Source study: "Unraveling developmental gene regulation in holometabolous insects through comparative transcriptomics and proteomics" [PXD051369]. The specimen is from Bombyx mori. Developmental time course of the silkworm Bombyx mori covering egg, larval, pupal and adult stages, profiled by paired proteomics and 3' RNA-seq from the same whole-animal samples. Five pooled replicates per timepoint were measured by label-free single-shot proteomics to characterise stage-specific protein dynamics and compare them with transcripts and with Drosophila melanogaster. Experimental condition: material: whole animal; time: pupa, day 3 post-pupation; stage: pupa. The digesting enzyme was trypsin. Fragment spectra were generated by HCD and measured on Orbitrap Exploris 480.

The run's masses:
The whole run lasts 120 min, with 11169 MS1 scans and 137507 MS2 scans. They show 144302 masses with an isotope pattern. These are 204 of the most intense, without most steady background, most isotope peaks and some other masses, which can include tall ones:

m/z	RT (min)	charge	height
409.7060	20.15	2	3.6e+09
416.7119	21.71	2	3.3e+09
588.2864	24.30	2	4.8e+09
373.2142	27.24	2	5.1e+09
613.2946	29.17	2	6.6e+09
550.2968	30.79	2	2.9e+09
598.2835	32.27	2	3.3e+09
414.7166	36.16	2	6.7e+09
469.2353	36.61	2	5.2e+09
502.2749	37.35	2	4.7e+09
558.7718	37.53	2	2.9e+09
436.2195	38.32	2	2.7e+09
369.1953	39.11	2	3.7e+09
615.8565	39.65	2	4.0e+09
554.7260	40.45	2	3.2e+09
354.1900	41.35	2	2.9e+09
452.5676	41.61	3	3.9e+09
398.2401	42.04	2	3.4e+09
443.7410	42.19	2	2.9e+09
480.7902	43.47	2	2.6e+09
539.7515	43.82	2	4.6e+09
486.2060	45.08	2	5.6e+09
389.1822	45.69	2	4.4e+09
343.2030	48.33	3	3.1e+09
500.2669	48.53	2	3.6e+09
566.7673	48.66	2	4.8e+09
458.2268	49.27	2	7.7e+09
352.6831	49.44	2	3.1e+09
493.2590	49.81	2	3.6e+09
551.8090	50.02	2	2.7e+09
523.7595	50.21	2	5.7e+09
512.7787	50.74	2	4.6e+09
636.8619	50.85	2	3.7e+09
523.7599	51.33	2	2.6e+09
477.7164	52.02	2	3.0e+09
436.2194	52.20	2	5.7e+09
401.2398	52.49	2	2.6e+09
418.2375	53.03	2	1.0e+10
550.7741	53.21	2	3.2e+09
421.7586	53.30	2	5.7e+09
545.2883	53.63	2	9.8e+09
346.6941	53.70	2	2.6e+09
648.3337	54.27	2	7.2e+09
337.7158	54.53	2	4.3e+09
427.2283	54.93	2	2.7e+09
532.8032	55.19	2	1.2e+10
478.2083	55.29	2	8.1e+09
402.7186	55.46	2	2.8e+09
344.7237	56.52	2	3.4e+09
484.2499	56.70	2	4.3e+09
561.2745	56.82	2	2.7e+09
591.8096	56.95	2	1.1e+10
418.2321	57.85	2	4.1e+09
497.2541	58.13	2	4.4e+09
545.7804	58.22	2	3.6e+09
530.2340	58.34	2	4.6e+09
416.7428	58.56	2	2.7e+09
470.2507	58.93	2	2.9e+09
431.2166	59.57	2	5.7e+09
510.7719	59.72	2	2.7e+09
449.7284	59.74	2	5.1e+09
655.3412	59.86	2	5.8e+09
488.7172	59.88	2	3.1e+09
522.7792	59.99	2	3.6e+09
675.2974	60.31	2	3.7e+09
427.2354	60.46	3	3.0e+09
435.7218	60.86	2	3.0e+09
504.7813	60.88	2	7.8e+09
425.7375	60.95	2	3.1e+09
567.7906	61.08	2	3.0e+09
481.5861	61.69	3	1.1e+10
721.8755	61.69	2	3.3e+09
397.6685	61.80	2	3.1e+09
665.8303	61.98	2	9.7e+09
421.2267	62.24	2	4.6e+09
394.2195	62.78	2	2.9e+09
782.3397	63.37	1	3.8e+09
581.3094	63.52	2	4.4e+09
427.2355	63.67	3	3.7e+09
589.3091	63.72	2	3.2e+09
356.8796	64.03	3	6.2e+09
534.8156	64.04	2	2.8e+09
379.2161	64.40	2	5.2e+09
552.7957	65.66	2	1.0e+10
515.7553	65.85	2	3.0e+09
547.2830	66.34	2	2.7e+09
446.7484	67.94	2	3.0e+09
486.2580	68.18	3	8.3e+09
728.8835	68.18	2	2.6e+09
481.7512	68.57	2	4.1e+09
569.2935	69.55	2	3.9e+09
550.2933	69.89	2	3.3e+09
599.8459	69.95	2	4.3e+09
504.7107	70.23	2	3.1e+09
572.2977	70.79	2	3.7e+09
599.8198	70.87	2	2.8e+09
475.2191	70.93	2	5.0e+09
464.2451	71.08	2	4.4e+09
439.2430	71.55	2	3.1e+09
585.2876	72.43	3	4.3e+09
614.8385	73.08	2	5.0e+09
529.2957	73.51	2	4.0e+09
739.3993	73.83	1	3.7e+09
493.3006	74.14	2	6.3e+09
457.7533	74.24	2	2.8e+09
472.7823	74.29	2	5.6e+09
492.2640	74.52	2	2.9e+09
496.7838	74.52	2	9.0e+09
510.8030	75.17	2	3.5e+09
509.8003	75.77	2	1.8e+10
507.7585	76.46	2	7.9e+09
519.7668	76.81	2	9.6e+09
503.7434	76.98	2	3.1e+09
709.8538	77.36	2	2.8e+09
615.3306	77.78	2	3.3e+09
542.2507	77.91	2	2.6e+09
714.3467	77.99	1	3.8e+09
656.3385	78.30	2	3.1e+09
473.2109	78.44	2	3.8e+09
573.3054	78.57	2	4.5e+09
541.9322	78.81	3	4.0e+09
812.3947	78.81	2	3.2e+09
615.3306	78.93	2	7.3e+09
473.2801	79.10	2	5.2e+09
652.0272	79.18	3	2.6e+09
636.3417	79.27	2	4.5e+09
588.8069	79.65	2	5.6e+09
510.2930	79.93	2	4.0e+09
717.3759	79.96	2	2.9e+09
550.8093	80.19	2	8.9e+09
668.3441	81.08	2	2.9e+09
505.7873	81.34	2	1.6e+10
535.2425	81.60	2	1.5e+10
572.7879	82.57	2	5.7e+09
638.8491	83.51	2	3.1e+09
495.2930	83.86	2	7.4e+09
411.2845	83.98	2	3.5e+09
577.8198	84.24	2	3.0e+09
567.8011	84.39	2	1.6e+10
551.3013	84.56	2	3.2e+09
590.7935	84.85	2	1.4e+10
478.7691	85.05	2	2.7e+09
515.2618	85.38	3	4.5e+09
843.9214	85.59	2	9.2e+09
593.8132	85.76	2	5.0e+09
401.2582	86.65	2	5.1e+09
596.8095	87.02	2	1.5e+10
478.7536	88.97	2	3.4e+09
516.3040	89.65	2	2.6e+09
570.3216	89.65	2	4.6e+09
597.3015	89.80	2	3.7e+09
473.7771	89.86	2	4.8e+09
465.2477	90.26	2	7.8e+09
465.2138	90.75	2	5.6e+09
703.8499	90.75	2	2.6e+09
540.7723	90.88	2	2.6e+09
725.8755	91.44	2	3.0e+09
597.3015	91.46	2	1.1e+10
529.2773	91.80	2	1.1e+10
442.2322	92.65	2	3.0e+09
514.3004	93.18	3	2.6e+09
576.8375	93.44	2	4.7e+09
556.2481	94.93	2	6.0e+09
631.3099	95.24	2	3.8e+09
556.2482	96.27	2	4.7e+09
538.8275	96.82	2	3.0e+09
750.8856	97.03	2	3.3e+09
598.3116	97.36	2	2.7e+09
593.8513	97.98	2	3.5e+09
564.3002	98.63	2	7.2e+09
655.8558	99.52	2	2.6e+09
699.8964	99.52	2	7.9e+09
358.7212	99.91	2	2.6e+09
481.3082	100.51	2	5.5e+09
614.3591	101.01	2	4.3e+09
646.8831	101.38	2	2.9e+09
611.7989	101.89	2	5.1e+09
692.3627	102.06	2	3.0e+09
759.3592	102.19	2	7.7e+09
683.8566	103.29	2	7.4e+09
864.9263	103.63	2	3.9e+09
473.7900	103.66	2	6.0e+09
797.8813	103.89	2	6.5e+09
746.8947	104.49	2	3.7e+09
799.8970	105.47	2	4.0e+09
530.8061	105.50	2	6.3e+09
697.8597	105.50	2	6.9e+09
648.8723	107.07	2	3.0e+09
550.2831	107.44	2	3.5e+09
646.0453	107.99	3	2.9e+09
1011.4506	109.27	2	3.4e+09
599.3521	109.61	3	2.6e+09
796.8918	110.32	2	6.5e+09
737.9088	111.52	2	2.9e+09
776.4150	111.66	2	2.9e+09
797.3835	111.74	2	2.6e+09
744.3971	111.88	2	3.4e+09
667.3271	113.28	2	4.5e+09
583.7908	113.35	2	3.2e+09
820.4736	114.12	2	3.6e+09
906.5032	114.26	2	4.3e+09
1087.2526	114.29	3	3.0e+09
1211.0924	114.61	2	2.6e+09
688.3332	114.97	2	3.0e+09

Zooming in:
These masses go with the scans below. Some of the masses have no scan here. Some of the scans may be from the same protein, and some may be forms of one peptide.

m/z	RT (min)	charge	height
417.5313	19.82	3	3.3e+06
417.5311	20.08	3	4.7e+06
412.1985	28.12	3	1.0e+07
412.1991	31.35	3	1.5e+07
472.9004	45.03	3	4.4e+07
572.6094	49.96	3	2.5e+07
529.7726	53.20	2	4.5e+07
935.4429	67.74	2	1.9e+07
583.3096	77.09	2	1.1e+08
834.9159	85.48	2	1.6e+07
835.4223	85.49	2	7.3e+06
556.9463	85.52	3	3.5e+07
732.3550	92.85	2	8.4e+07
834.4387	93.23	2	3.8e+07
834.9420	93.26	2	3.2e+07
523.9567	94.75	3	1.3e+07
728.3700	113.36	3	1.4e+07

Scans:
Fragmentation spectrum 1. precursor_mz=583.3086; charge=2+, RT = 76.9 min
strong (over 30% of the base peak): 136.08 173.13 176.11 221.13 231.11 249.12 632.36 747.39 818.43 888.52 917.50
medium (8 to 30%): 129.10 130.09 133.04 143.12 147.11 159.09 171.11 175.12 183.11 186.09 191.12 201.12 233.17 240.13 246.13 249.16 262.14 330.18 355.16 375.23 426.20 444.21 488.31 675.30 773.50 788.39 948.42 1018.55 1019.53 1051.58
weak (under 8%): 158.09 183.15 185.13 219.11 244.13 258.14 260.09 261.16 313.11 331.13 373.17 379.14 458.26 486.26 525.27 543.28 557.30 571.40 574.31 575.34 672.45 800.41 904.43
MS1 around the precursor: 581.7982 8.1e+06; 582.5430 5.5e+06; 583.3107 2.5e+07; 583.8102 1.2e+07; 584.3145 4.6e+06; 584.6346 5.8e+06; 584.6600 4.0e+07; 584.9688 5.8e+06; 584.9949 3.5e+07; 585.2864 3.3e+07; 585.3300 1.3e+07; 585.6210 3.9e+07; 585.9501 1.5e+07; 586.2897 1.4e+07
Candidate peptides:
- FTVADGSLLDK (prob. 99%)
Protein: Phosphoribosylformylglycinamidine synthase (A0A8R1WNH8)
Assignments:
129.10	y1-H2O
130.09	y1-NH3
143.12	internal VA-CO
147.11	y1
171.11	internal VA
173.13	internal TV-CO
183.11	internal TV-H2O
201.12	internal TV
221.13	a2
231.11	b2-H2O
240.13	internal GSL-H2O
244.13	y2-H2O
249.12	b2
258.14	internal GSL
260.09	internal DGS
262.14	y2
330.18	b3-H2O
331.13	internal ADGS
373.17	internal DGSL
375.23	y3
488.31	y4
574.31	precursor-H2O²⁺
575.34	y5
632.36	y6
747.39	y7
800.41	y8-H2O
818.43	y8
917.50	y9
1018.55	y10

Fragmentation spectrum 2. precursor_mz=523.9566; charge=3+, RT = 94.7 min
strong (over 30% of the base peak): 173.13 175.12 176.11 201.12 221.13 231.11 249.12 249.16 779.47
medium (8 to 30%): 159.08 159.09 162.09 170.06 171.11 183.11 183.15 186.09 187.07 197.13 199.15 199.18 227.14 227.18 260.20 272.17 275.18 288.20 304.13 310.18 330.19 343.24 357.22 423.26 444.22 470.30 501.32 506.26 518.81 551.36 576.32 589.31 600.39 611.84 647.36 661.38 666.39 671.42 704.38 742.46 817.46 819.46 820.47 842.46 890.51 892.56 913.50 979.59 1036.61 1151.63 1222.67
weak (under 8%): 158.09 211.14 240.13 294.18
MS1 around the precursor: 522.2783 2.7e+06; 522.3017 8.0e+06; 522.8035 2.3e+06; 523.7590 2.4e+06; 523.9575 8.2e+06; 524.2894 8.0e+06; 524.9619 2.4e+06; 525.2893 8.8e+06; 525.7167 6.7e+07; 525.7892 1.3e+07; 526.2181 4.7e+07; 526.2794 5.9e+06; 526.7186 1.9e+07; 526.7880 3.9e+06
Against scan 1, this peptide measures about 404.25 Da heavier. The peaks in common include that scan's b2. Moved by the same mass: scan 1's y1 to 551.36 (y4 here), y2 to 666.39 (y5 here), y3 to 779.47 (y6 here), y4 to 892.56 (y7 here), y5 to 979.59 (y8 here).
Candidate peptides:
- FTVADGSLLDKLYK (prob. 99%)
Protein: Phosphoribosylformylglycinamidine synthase (A0A8R1WNH8)
Assignments:
221.13	a2
231.11	b2-H2O
249.12	b2
310.18	y2
330.19	b3-H2O
357.22	internal LDK
423.26	y3
470.30	internal LLDK
518.81	y9²⁺
551.36	y4
576.32	y10²⁺
611.84	y11²⁺
661.38	y12²⁺
666.39	y5
779.47	y6
892.56	y7
979.59	y8
1036.61	y9
1151.63	y10
1222.67	y11

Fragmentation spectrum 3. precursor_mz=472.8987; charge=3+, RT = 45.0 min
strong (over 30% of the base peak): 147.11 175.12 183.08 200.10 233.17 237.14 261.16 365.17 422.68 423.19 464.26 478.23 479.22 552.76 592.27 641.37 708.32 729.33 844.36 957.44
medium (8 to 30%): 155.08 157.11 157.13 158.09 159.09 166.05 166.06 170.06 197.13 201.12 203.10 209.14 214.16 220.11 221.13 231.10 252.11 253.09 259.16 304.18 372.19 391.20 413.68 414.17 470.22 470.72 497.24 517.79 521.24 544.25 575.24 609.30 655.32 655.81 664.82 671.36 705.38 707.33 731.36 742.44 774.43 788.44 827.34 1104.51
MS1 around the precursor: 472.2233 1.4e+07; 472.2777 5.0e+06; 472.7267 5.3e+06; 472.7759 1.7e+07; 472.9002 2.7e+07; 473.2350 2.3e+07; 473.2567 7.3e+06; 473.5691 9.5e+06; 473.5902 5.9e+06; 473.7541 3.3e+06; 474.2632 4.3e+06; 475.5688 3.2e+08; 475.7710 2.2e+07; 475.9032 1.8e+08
Candidate peptides:
- AQIFLDHNSSER (prob. 90%)
Protein: Phosphoribosylformylglycinamidine synthase (A0A8R1WNH8)
Assignments:
157.11	y1-H2O
158.09	y1-NH3
175.12	y1
183.08	b2-NH3
200.10	b2
233.17	internal IF-CO
252.11	internal HN
253.09	internal DH
261.16	internal IF
365.17	y6²⁺
391.20	y3
413.68	y7-H2O²⁺
414.17	y7-NH3²⁺
422.68	y7²⁺
470.22	y8-H2O²⁺
470.72	y8-NH3²⁺
478.23	y4
479.22	y8²⁺
544.25	y9-NH3²⁺
552.76	y9²⁺
575.24	y5-NH3
592.27	y5
609.30	y10²⁺
664.82	y11-NH3²⁺
729.33	y6
844.36	y7
957.44	y8
1104.51	y9

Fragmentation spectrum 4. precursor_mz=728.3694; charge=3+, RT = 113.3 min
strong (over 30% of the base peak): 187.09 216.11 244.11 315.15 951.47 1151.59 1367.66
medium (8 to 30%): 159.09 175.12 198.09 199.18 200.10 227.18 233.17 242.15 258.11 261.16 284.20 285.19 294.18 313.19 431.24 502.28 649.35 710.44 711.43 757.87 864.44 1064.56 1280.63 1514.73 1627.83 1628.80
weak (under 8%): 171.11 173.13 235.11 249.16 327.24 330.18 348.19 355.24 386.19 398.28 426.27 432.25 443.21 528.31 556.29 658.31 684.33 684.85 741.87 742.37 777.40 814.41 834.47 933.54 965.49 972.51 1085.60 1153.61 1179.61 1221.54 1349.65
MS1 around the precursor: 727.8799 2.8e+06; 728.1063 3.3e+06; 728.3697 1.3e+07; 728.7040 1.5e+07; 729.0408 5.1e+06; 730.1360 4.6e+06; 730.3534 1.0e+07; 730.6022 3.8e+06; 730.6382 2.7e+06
Candidate peptides:
- GWAAGILFSESLSSQFAHFK (prob. 99%)
Protein: Phosphoribosylformylglycinamidine synthase (A0A8R1WNH8)
Assignments:
159.09	W immonium
171.11	internal GI
199.18	internal IL-CO
200.10	internal AAG
216.11	a2
227.18	internal IL
233.17	internal LF-CO
235.11	internal FS
242.15	internal AGI
244.11	b2
261.16	internal LF
284.20	internal GIL
294.18	y2
313.19	internal AAGI
315.15	b3
330.18	internal LFS-H2O
348.19	internal LFS
355.24	internal AGIL
386.19	b4
431.24	y3
443.21	b5
502.28	y4
556.29	b6
649.35	y5
684.33	y12²⁺
757.87	y13²⁺
777.40	y6
814.41	y14²⁺
864.44	y7
951.47	y8
1064.56	y9
1151.59	y10
1280.63	y11
1349.65	y12-H2O
1367.66	y12
1514.73	y13
1627.83	y14

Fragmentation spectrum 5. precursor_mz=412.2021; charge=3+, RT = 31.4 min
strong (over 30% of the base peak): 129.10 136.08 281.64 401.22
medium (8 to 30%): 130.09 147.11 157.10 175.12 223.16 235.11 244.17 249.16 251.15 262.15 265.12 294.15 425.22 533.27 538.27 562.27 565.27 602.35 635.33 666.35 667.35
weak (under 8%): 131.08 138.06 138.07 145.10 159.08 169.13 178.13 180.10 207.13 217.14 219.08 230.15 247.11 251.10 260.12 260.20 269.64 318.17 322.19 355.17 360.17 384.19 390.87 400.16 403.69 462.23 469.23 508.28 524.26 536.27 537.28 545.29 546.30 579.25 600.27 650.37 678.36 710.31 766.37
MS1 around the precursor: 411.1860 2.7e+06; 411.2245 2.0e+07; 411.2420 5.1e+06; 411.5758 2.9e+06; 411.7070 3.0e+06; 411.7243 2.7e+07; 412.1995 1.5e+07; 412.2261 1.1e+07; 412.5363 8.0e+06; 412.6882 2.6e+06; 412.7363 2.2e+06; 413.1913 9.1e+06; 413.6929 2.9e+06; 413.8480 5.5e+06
Candidate peptides:
- HIAM[Oxidation]MPHPER (prob. 90%)
Protein: Phosphoribosylformylglycinamidine synthase (A0A8R1WNH8)
Assignments:
175.12	y1
223.16	a2
251.15	b2
269.64	y4²⁺
318.17	y5²⁺
322.19	b3
384.19	y3-NH3
390.87	precursor-CH4SO³⁺
401.22	y3
469.23	b4
536.27	b5-CH4SO
538.27	y4
600.27	b5
635.33	y5
766.37	y6

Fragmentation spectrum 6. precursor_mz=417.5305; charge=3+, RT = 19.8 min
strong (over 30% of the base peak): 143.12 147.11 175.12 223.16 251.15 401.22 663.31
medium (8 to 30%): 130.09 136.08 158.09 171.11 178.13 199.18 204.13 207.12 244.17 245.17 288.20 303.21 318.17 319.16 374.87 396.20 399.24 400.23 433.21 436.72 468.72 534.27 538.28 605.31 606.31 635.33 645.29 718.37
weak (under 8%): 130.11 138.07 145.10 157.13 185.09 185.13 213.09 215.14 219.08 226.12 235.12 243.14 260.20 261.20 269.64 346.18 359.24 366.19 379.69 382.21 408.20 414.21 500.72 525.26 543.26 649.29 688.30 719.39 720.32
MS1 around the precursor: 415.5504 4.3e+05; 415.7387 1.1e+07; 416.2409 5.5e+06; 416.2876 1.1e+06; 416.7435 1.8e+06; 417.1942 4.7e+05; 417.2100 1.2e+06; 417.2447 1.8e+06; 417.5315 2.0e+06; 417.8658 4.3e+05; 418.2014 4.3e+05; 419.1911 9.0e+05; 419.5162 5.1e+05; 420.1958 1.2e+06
Compared with scan 5, this peptide measures about 15.99 Da heavier. Recurring here: that scan's b2, y1, y3, y4, y4²⁺, y5 and y5²⁺.
Candidate peptides:
- HIAM[Oxidation]M[Oxidation]PHPER (prob. 99%)
Protein: Phosphoribosylformylglycinamidine synthase (A0A8R1WNH8)
Assignments:
158.09	y1-NH3
175.12	y1
223.16	a2
235.12	b4²⁺
251.15	b2
269.64	y4²⁺
318.17	y5²⁺
396.20	precursor-CH4SO³⁺
401.22	y3
468.72	y8-CH4SO²⁺
500.72	y8²⁺
538.28	y4
635.33	y5
718.37	y6-CH4SO

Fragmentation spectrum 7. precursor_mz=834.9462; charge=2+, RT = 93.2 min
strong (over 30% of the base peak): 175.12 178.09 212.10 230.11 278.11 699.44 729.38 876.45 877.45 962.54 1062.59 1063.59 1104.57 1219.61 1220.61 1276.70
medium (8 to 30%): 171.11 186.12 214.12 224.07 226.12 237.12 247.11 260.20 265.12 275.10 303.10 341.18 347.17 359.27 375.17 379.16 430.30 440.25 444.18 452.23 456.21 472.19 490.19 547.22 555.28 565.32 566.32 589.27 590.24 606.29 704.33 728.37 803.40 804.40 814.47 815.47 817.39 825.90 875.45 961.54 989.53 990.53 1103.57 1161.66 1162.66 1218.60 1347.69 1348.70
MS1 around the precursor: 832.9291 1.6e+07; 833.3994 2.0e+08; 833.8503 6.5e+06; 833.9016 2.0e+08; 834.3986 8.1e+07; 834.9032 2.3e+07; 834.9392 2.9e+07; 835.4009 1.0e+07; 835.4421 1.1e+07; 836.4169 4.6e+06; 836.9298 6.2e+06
Candidate peptides:
- GATYNVTFDPTAAVIK isolated at M+1 (prob. 90%)
Protein: Phosphoribosylformylglycinamidine synthase (A0A8R1WNH8)
Assignments:
212.10	b3-H2O
230.11	b3
260.20	y2
341.18	internal PTAA
359.27	y3
375.17	b4-H2O
379.16	internal TYN
430.30	y4
440.25	internal PTAAV
490.19	b5-NH3
589.27	b6-NH3
606.29	b6
699.44	y7
814.47	y8
815.47	y8 13C
961.54	y9
962.54	y9 13C
1062.59	y10
1063.59	y10 13C
1161.66	y11
1162.66	y11 13C

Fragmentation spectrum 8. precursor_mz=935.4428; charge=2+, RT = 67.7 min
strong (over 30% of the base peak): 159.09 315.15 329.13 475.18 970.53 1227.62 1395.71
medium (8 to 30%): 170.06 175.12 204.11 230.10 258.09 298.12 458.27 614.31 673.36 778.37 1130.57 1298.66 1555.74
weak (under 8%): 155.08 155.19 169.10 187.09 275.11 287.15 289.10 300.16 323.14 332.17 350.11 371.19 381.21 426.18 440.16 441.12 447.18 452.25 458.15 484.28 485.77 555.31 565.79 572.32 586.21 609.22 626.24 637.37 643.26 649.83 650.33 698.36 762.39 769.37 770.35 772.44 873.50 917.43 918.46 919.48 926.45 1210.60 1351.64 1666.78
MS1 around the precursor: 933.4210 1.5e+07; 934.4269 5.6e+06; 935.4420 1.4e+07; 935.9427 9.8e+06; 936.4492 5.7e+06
Candidate peptides:
- WQC[Carbamidomethyl]PAPC[Carbamidomethyl]PTVTNPSVR (prob. 99%)
Protein: Phosphoribosylformylglycinamidine synthase (A0A8R1WNH8)
Assignments:
159.09	W immonium
169.10	internal PA
175.12	y1
230.10	internal C[Carbamidomethyl]P-CO
258.09	internal C[Carbamidomethyl]P
287.15	a2
289.10	internal QC[Carbamidomethyl]
298.12	b2-NH3
315.15	b2
329.13	internal C[Carbamidomethyl]PA
426.18	internal C[Carbamidomethyl]PAP
447.18	a3
458.15	b3-NH3
458.27	y4
475.18	b3
485.77	y9²⁺
565.79	y10²⁺
572.32	y5
614.31	y11²⁺
626.24	b5-NH3
643.26	b5
649.83	y12²⁺
650.33	y12²⁺ 13C
673.36	y6
698.36	y13²⁺
769.37	y14-H2O²⁺
772.44	y7
778.37	y14²⁺
970.53	y9
1130.57	y10
1210.60	y11-NH3
1227.62	y11
1298.66	y12
1395.71	y13
1555.74	y14
1666.78	y15-NH3

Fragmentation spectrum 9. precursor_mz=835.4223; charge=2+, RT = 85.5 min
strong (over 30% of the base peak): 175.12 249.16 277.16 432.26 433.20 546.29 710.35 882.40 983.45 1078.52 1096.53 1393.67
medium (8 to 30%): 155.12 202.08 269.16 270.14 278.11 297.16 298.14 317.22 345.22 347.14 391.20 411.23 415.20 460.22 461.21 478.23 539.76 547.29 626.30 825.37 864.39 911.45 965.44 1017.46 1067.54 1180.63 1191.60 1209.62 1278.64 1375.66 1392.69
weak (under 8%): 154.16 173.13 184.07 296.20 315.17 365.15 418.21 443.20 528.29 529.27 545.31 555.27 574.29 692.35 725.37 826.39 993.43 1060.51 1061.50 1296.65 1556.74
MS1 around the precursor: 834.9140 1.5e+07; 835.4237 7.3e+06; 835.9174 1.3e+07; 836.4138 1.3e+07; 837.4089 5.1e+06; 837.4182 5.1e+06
Candidate peptides:
- GMGGSVLGVWVAHGEGR isolated at M+1 (prob. 90%)
Protein: Phosphoribosylformylglycinamidine synthase (A0A8R1WNH8)
Assignments:
175.12	y1
418.21	y4
555.27	y5
626.30	y6
710.35	b15-H2O²⁺
725.37	y7
911.45	y8
1067.54	y10
1180.63	y11

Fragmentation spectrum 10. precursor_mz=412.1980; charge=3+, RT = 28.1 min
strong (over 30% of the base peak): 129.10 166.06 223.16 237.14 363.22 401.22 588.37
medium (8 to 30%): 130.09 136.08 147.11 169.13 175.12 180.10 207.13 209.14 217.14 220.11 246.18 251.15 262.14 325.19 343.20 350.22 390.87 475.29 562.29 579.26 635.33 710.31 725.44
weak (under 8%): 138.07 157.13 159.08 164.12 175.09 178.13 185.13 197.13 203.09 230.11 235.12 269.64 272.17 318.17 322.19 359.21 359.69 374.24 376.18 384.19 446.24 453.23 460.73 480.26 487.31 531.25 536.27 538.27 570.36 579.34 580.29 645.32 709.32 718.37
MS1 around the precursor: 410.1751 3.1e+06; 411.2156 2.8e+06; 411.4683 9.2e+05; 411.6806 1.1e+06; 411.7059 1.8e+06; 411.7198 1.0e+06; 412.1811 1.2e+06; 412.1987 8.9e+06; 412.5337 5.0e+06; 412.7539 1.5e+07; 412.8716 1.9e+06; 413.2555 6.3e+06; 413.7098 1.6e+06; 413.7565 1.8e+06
Same precursor as scan 5, but 3 min earlier. A modification may sit on another residue here, which would move the fragments between the two sites. Shared peaks include that scan's b2, b3, y1, y3, y4, y4²⁺, y5 and y5²⁺.
Candidate peptides:
- HIAMM[Oxidation]PHPER (prob. 90%)
- HIAM[Oxidation]MPHPER (prob. 10%)
Protein: Phosphoribosylformylglycinamidine synthase (A0A8R1WNH8)
Assignments (best match):
175.12	y1
223.16	a2
251.15	b2
269.64	y4²⁺
318.17	y5²⁺
322.19	b3
384.19	y3-NH3
390.87	precursor-CH4SO³⁺
401.22	y3
453.23	b4
536.27	b5-CH4SO
538.27	y4
635.33	y5
718.37	y6-CH4SO
Likely also present: VHITQVK/2 at m/z 412.75, with y1 147.11, b2 237.14, y2 246.18, b3 350.22, y4 475.29, y5 588.37, y6 725.44

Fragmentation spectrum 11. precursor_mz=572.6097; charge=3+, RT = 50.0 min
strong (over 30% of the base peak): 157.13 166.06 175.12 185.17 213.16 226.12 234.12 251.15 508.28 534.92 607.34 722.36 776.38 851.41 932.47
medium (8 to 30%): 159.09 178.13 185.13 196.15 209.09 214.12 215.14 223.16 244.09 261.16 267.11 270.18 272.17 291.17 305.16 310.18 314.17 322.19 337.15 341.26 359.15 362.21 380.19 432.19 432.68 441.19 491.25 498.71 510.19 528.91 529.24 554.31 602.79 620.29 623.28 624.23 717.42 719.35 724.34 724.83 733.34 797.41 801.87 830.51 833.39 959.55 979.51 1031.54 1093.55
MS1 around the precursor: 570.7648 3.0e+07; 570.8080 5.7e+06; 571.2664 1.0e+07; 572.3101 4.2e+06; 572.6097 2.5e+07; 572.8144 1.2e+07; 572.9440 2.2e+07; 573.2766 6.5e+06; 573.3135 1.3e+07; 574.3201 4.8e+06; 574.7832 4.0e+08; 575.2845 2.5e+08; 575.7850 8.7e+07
Candidate peptides:
- IHENENKEDVWFR (prob. 99%)
Protein: Phosphoribosylformylglycinamidine synthase (A0A8R1WNH8)
Assignments:
159.09	W immonium
175.12	y1
223.16	a2
251.15	b2
305.16	y2-NH3
322.19	y2
380.19	b3
491.25	y3-NH3
510.19	internal HENE
534.92	y12³⁺
602.79	y9-H2O²⁺
607.34	y4
623.28	b5
722.36	y5
724.34	y11-H2O²⁺
724.83	y11-NH3²⁺
733.34	y11²⁺
801.87	y12²⁺
833.39	y6-H2O
851.41	y6
979.51	y7
1093.55	y8
Likely also present: LVGVGVEEAGSK/2 at m/z 572.81, with b2 213.16, b3 270.18, y3 291.17, y4 362.21, y6 620.29, y7 719.35, y8 776.38, y10 932.47, y11 1031.54

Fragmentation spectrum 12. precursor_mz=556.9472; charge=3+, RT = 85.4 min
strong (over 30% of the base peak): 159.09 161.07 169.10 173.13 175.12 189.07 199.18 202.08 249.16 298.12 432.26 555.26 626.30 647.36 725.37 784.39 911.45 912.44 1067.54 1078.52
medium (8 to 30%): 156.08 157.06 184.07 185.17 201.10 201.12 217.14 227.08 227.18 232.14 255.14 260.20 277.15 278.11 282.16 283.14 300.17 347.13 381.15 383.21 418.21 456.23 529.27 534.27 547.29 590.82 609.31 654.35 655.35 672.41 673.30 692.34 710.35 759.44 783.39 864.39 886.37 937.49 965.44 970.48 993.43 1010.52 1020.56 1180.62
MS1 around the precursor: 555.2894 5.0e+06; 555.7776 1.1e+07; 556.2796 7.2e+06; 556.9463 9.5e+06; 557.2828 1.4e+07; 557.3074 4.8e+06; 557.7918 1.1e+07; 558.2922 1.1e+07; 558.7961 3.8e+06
Candidate peptides:
- GMGGSVLGVWVAHGEGR (prob. 99%)
Protein: Phosphoribosylformylglycinamidine synthase (A0A8R1WNH8)
Assignments:
159.09	W immonium
161.07	a2
175.12	y1
184.07	internal GGS-H2O
189.07	b2
202.08	internal GGS
232.14	y2
381.15	internal HGEG
418.21	y4
456.23	y8²⁺
534.27	y10²⁺
555.26	y5
590.82	y11²⁺
626.30	y6
710.35	b15-H2O²⁺
725.37	y7
911.45	y8
1010.52	y9
1067.54	y10
1180.62	y11

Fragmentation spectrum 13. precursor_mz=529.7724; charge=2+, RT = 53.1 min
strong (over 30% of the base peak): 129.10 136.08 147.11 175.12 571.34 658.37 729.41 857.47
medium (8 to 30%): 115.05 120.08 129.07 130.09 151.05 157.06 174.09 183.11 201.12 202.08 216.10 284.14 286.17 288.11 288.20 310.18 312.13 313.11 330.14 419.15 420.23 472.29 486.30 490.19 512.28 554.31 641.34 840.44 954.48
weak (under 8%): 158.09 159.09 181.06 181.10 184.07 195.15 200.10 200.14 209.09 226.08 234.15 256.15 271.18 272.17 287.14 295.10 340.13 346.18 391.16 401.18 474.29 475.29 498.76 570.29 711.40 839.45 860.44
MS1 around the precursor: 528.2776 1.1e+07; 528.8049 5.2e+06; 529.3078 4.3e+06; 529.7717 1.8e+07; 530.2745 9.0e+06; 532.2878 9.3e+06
Candidate peptides:
- NSQASPWLR (prob. 99%)
Protein: Phosphoribosylformylglycinamidine synthase (A0A8R1WNH8)
Assignments:
158.09	y1-NH3
159.09	W immonium
174.09	a2
175.12	y1
184.07	b2-H2O
200.10	internal QA
202.08	b2
216.10	internal SQ
256.15	internal PW-CO
271.18	y2-NH3
284.14	internal PW
286.17	y4²⁺
287.14	internal SQA
288.20	y2
313.11	b3-NH3
330.14	b3
401.18	b4
420.23	y7-H2O²⁺
474.29	y3
554.31	y4-NH3
571.34	y4
641.34	y5-NH3
658.37	y5
711.40	y6-H2O
729.41	y6
839.45	y7-H2O
840.44	y7-NH3
857.47	y7

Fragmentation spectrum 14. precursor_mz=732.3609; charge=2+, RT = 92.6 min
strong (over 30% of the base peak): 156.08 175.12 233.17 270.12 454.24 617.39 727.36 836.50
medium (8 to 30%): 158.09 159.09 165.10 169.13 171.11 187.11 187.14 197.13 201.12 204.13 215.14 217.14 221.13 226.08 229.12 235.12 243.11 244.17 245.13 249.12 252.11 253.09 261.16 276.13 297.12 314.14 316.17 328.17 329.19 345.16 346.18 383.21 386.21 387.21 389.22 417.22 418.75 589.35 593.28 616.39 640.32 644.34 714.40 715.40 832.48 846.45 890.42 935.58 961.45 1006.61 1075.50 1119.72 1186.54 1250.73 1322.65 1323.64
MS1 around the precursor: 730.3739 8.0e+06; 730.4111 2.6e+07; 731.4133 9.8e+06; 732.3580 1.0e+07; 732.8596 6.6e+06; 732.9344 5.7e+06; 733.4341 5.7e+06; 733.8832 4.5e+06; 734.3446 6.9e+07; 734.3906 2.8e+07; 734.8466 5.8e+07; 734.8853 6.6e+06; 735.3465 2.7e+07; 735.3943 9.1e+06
Candidate peptides:
- LFQNAYSWAINH (prob. 99%)
Protein: Phosphoribosylformylglycinamidine synthase (A0A8R1WNH8)
Assignments:
156.08	y1
159.09	W immonium
233.17	a2
252.11	y2-H2O
253.09	y2-NH3
261.16	b2
270.12	y2
314.14	internal QNA
345.16	internal SWA
383.21	y3
389.22	b3
454.24	y4
593.28	y10-H2O²⁺
640.32	y5
727.36	y6
890.42	y7
961.45	y8
1075.50	y9
1186.54	y10-NH3
Likely also present: LTMLAVPHLIQTK/2 at m/z 732.93, with b2 215.14, b3 346.18, y7 836.50, y9 1006.61, y11 1250.73

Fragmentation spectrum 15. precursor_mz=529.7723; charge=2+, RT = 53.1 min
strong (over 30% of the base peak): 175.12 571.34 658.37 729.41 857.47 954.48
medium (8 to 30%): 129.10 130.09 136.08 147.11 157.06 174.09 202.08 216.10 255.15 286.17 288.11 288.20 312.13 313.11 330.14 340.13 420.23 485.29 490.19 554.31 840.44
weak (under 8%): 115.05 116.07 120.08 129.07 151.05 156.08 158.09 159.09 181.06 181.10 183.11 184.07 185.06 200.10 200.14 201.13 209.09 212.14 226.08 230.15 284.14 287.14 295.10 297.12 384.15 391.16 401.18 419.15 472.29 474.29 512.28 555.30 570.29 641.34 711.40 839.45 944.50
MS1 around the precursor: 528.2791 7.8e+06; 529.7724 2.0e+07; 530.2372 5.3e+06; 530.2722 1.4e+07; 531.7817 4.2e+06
Same precursor as scan 13 and at about the same time. Recurring here: scan 13's y1, y2, y3, y4, y4²⁺, y5, y6 and y7.
Candidate peptides:
- NSQASPWLR (prob. 99%)
Protein: Phosphoribosylformylglycinamidine synthase (A0A8R1WNH8)
Assignments:
158.09	y1-NH3
159.09	W immonium
174.09	a2
175.12	y1
184.07	b2-H2O
185.06	b2-NH3
200.10	internal QA
202.08	b2
216.10	internal SQ
284.14	internal PW
286.17	y4²⁺
287.14	internal SQA
288.20	y2
312.13	b3-H2O
313.11	b3-NH3
330.14	b3
384.15	b4-NH3
401.18	b4
420.23	y7-H2O²⁺
474.29	y3
554.31	y4-NH3
571.34	y4
641.34	y5-NH3
658.37	y5
711.40	y6-H2O
729.41	y6
839.45	y7-H2O
840.44	y7-NH3
857.47	y7
944.50	y8

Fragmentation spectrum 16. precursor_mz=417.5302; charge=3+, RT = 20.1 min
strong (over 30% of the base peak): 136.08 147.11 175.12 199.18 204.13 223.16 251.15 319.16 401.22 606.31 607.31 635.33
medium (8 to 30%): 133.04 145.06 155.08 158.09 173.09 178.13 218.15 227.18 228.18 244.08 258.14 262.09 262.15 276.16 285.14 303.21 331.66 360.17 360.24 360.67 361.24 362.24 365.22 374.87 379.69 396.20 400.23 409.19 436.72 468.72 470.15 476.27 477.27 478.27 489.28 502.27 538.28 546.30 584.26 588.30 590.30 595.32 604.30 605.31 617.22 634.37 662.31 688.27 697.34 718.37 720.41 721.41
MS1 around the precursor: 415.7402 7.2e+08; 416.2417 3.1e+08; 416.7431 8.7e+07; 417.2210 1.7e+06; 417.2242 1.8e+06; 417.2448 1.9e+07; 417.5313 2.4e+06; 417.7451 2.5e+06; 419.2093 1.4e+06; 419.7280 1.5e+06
Same precursor as scan 6 and at about the same time. The peaks in common include that scan's b2, y1, y3, y4 and y5.
Candidate peptides:
- HIAM[Oxidation]M[Oxidation]PHPER (prob. 99%)
Protein: Phosphoribosylformylglycinamidine synthase (A0A8R1WNH8)
Assignments:
158.09	y1-NH3
175.12	y1
223.16	a2
251.15	b2
396.20	precursor-CH4SO³⁺
401.22	y3
538.28	y4
635.33	y5
718.37	y6-CH4SO

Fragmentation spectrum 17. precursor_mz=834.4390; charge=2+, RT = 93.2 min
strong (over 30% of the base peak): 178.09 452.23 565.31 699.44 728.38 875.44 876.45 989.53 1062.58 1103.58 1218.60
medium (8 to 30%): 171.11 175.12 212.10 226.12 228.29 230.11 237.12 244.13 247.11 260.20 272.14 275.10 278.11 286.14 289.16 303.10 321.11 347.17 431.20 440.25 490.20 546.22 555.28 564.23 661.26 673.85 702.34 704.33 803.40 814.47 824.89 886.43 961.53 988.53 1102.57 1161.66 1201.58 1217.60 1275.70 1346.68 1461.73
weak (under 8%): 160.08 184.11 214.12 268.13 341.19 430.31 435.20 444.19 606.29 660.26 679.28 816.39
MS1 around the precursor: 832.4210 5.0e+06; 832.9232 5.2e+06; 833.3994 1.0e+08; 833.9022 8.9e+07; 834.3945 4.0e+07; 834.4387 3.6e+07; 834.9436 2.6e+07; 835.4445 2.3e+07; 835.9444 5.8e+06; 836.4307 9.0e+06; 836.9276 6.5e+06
Candidate peptides:
- GATYNVTFDPTAAVIK (prob. 99%)
Protein: Phosphoribosylformylglycinamidine synthase (A0A8R1WNH8)
Assignments:
212.10	b3-H2O
230.11	b3
260.20	y2
430.31	y4
490.20	b5-NH3
606.29	b6
699.44	y7
814.47	y8
961.53	y9
1062.58	y10
1161.66	y11
1275.70	y12

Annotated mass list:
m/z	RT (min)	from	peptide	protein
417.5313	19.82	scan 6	HIAM[Oxidation]M[Oxidation]PHPER	Phosphoribosylformylglycinamidine synthase (A0A8R1WNH8)
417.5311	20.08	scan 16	HIAM[Oxidation]M[Oxidation]PHPER	Phosphoribosylformylglycinamidine synthase (A0A8R1WNH8)
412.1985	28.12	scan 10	HIAMM[Oxidation]PHPER (site uncertain)	Phosphoribosylformylglycinamidine synthase (A0A8R1WNH8)
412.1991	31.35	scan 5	HIAM[Oxidation]MPHPER	Phosphoribosylformylglycinamidine synthase (A0A8R1WNH8)
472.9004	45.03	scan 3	AQIFLDHNSSER	Phosphoribosylformylglycinamidine synthase (A0A8R1WNH8)
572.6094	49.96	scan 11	IHENENKEDVWFR	Phosphoribosylformylglycinamidine synthase (A0A8R1WNH8)
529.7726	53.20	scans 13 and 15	NSQASPWLR	Phosphoribosylformylglycinamidine synthase (A0A8R1WNH8)
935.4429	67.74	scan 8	WQC[Carbamidomethyl]PAPC[Carbamidomethyl]PTVTNPSVR	Phosphoribosylformylglycinamidine synthase (A0A8R1WNH8)
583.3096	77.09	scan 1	FTVADGSLLDK	Phosphoribosylformylglycinamidine synthase (A0A8R1WNH8)
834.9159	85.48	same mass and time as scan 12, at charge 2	GMGGSVLGVWVAHGEGR	Phosphoribosylformylglycinamidine synthase (A0A8R1WNH8)
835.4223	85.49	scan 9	GMGGSVLGVWVAHGEGR isolated at M+1	Phosphoribosylformylglycinamidine synthase (A0A8R1WNH8)
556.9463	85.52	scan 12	GMGGSVLGVWVAHGEGR	Phosphoribosylformylglycinamidine synthase (A0A8R1WNH8)
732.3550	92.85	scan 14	LFQNAYSWAINH	Phosphoribosylformylglycinamidine synthase (A0A8R1WNH8)
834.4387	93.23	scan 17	GATYNVTFDPTAAVIK	Phosphoribosylformylglycinamidine synthase (A0A8R1WNH8)
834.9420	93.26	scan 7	GATYNVTFDPTAAVIK isolated at M+1	Phosphoribosylformylglycinamidine synthase (A0A8R1WNH8)
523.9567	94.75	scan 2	FTVADGSLLDKLYK	Phosphoribosylformylglycinamidine synthase (A0A8R1WNH8)
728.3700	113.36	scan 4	GWAAGILFSESLSSQFAHFK	Phosphoribosylformylglycinamidine synthase (A0A8R1WNH8)

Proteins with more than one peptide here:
- Scans 1, 2, 3, 4, 5, 6, 7, 8, 9, 10, 11, 12, 13, 14, 15, 16 and 17: 11 peptides of Phosphoribosylformylglycinamidine synthase (A0A8R1WNH8). These scans cover residues 1048-1063, 1132-1151, 1186-1197, 1207-1250, 1290-1299 and 1304-1340 of its 1340 residues.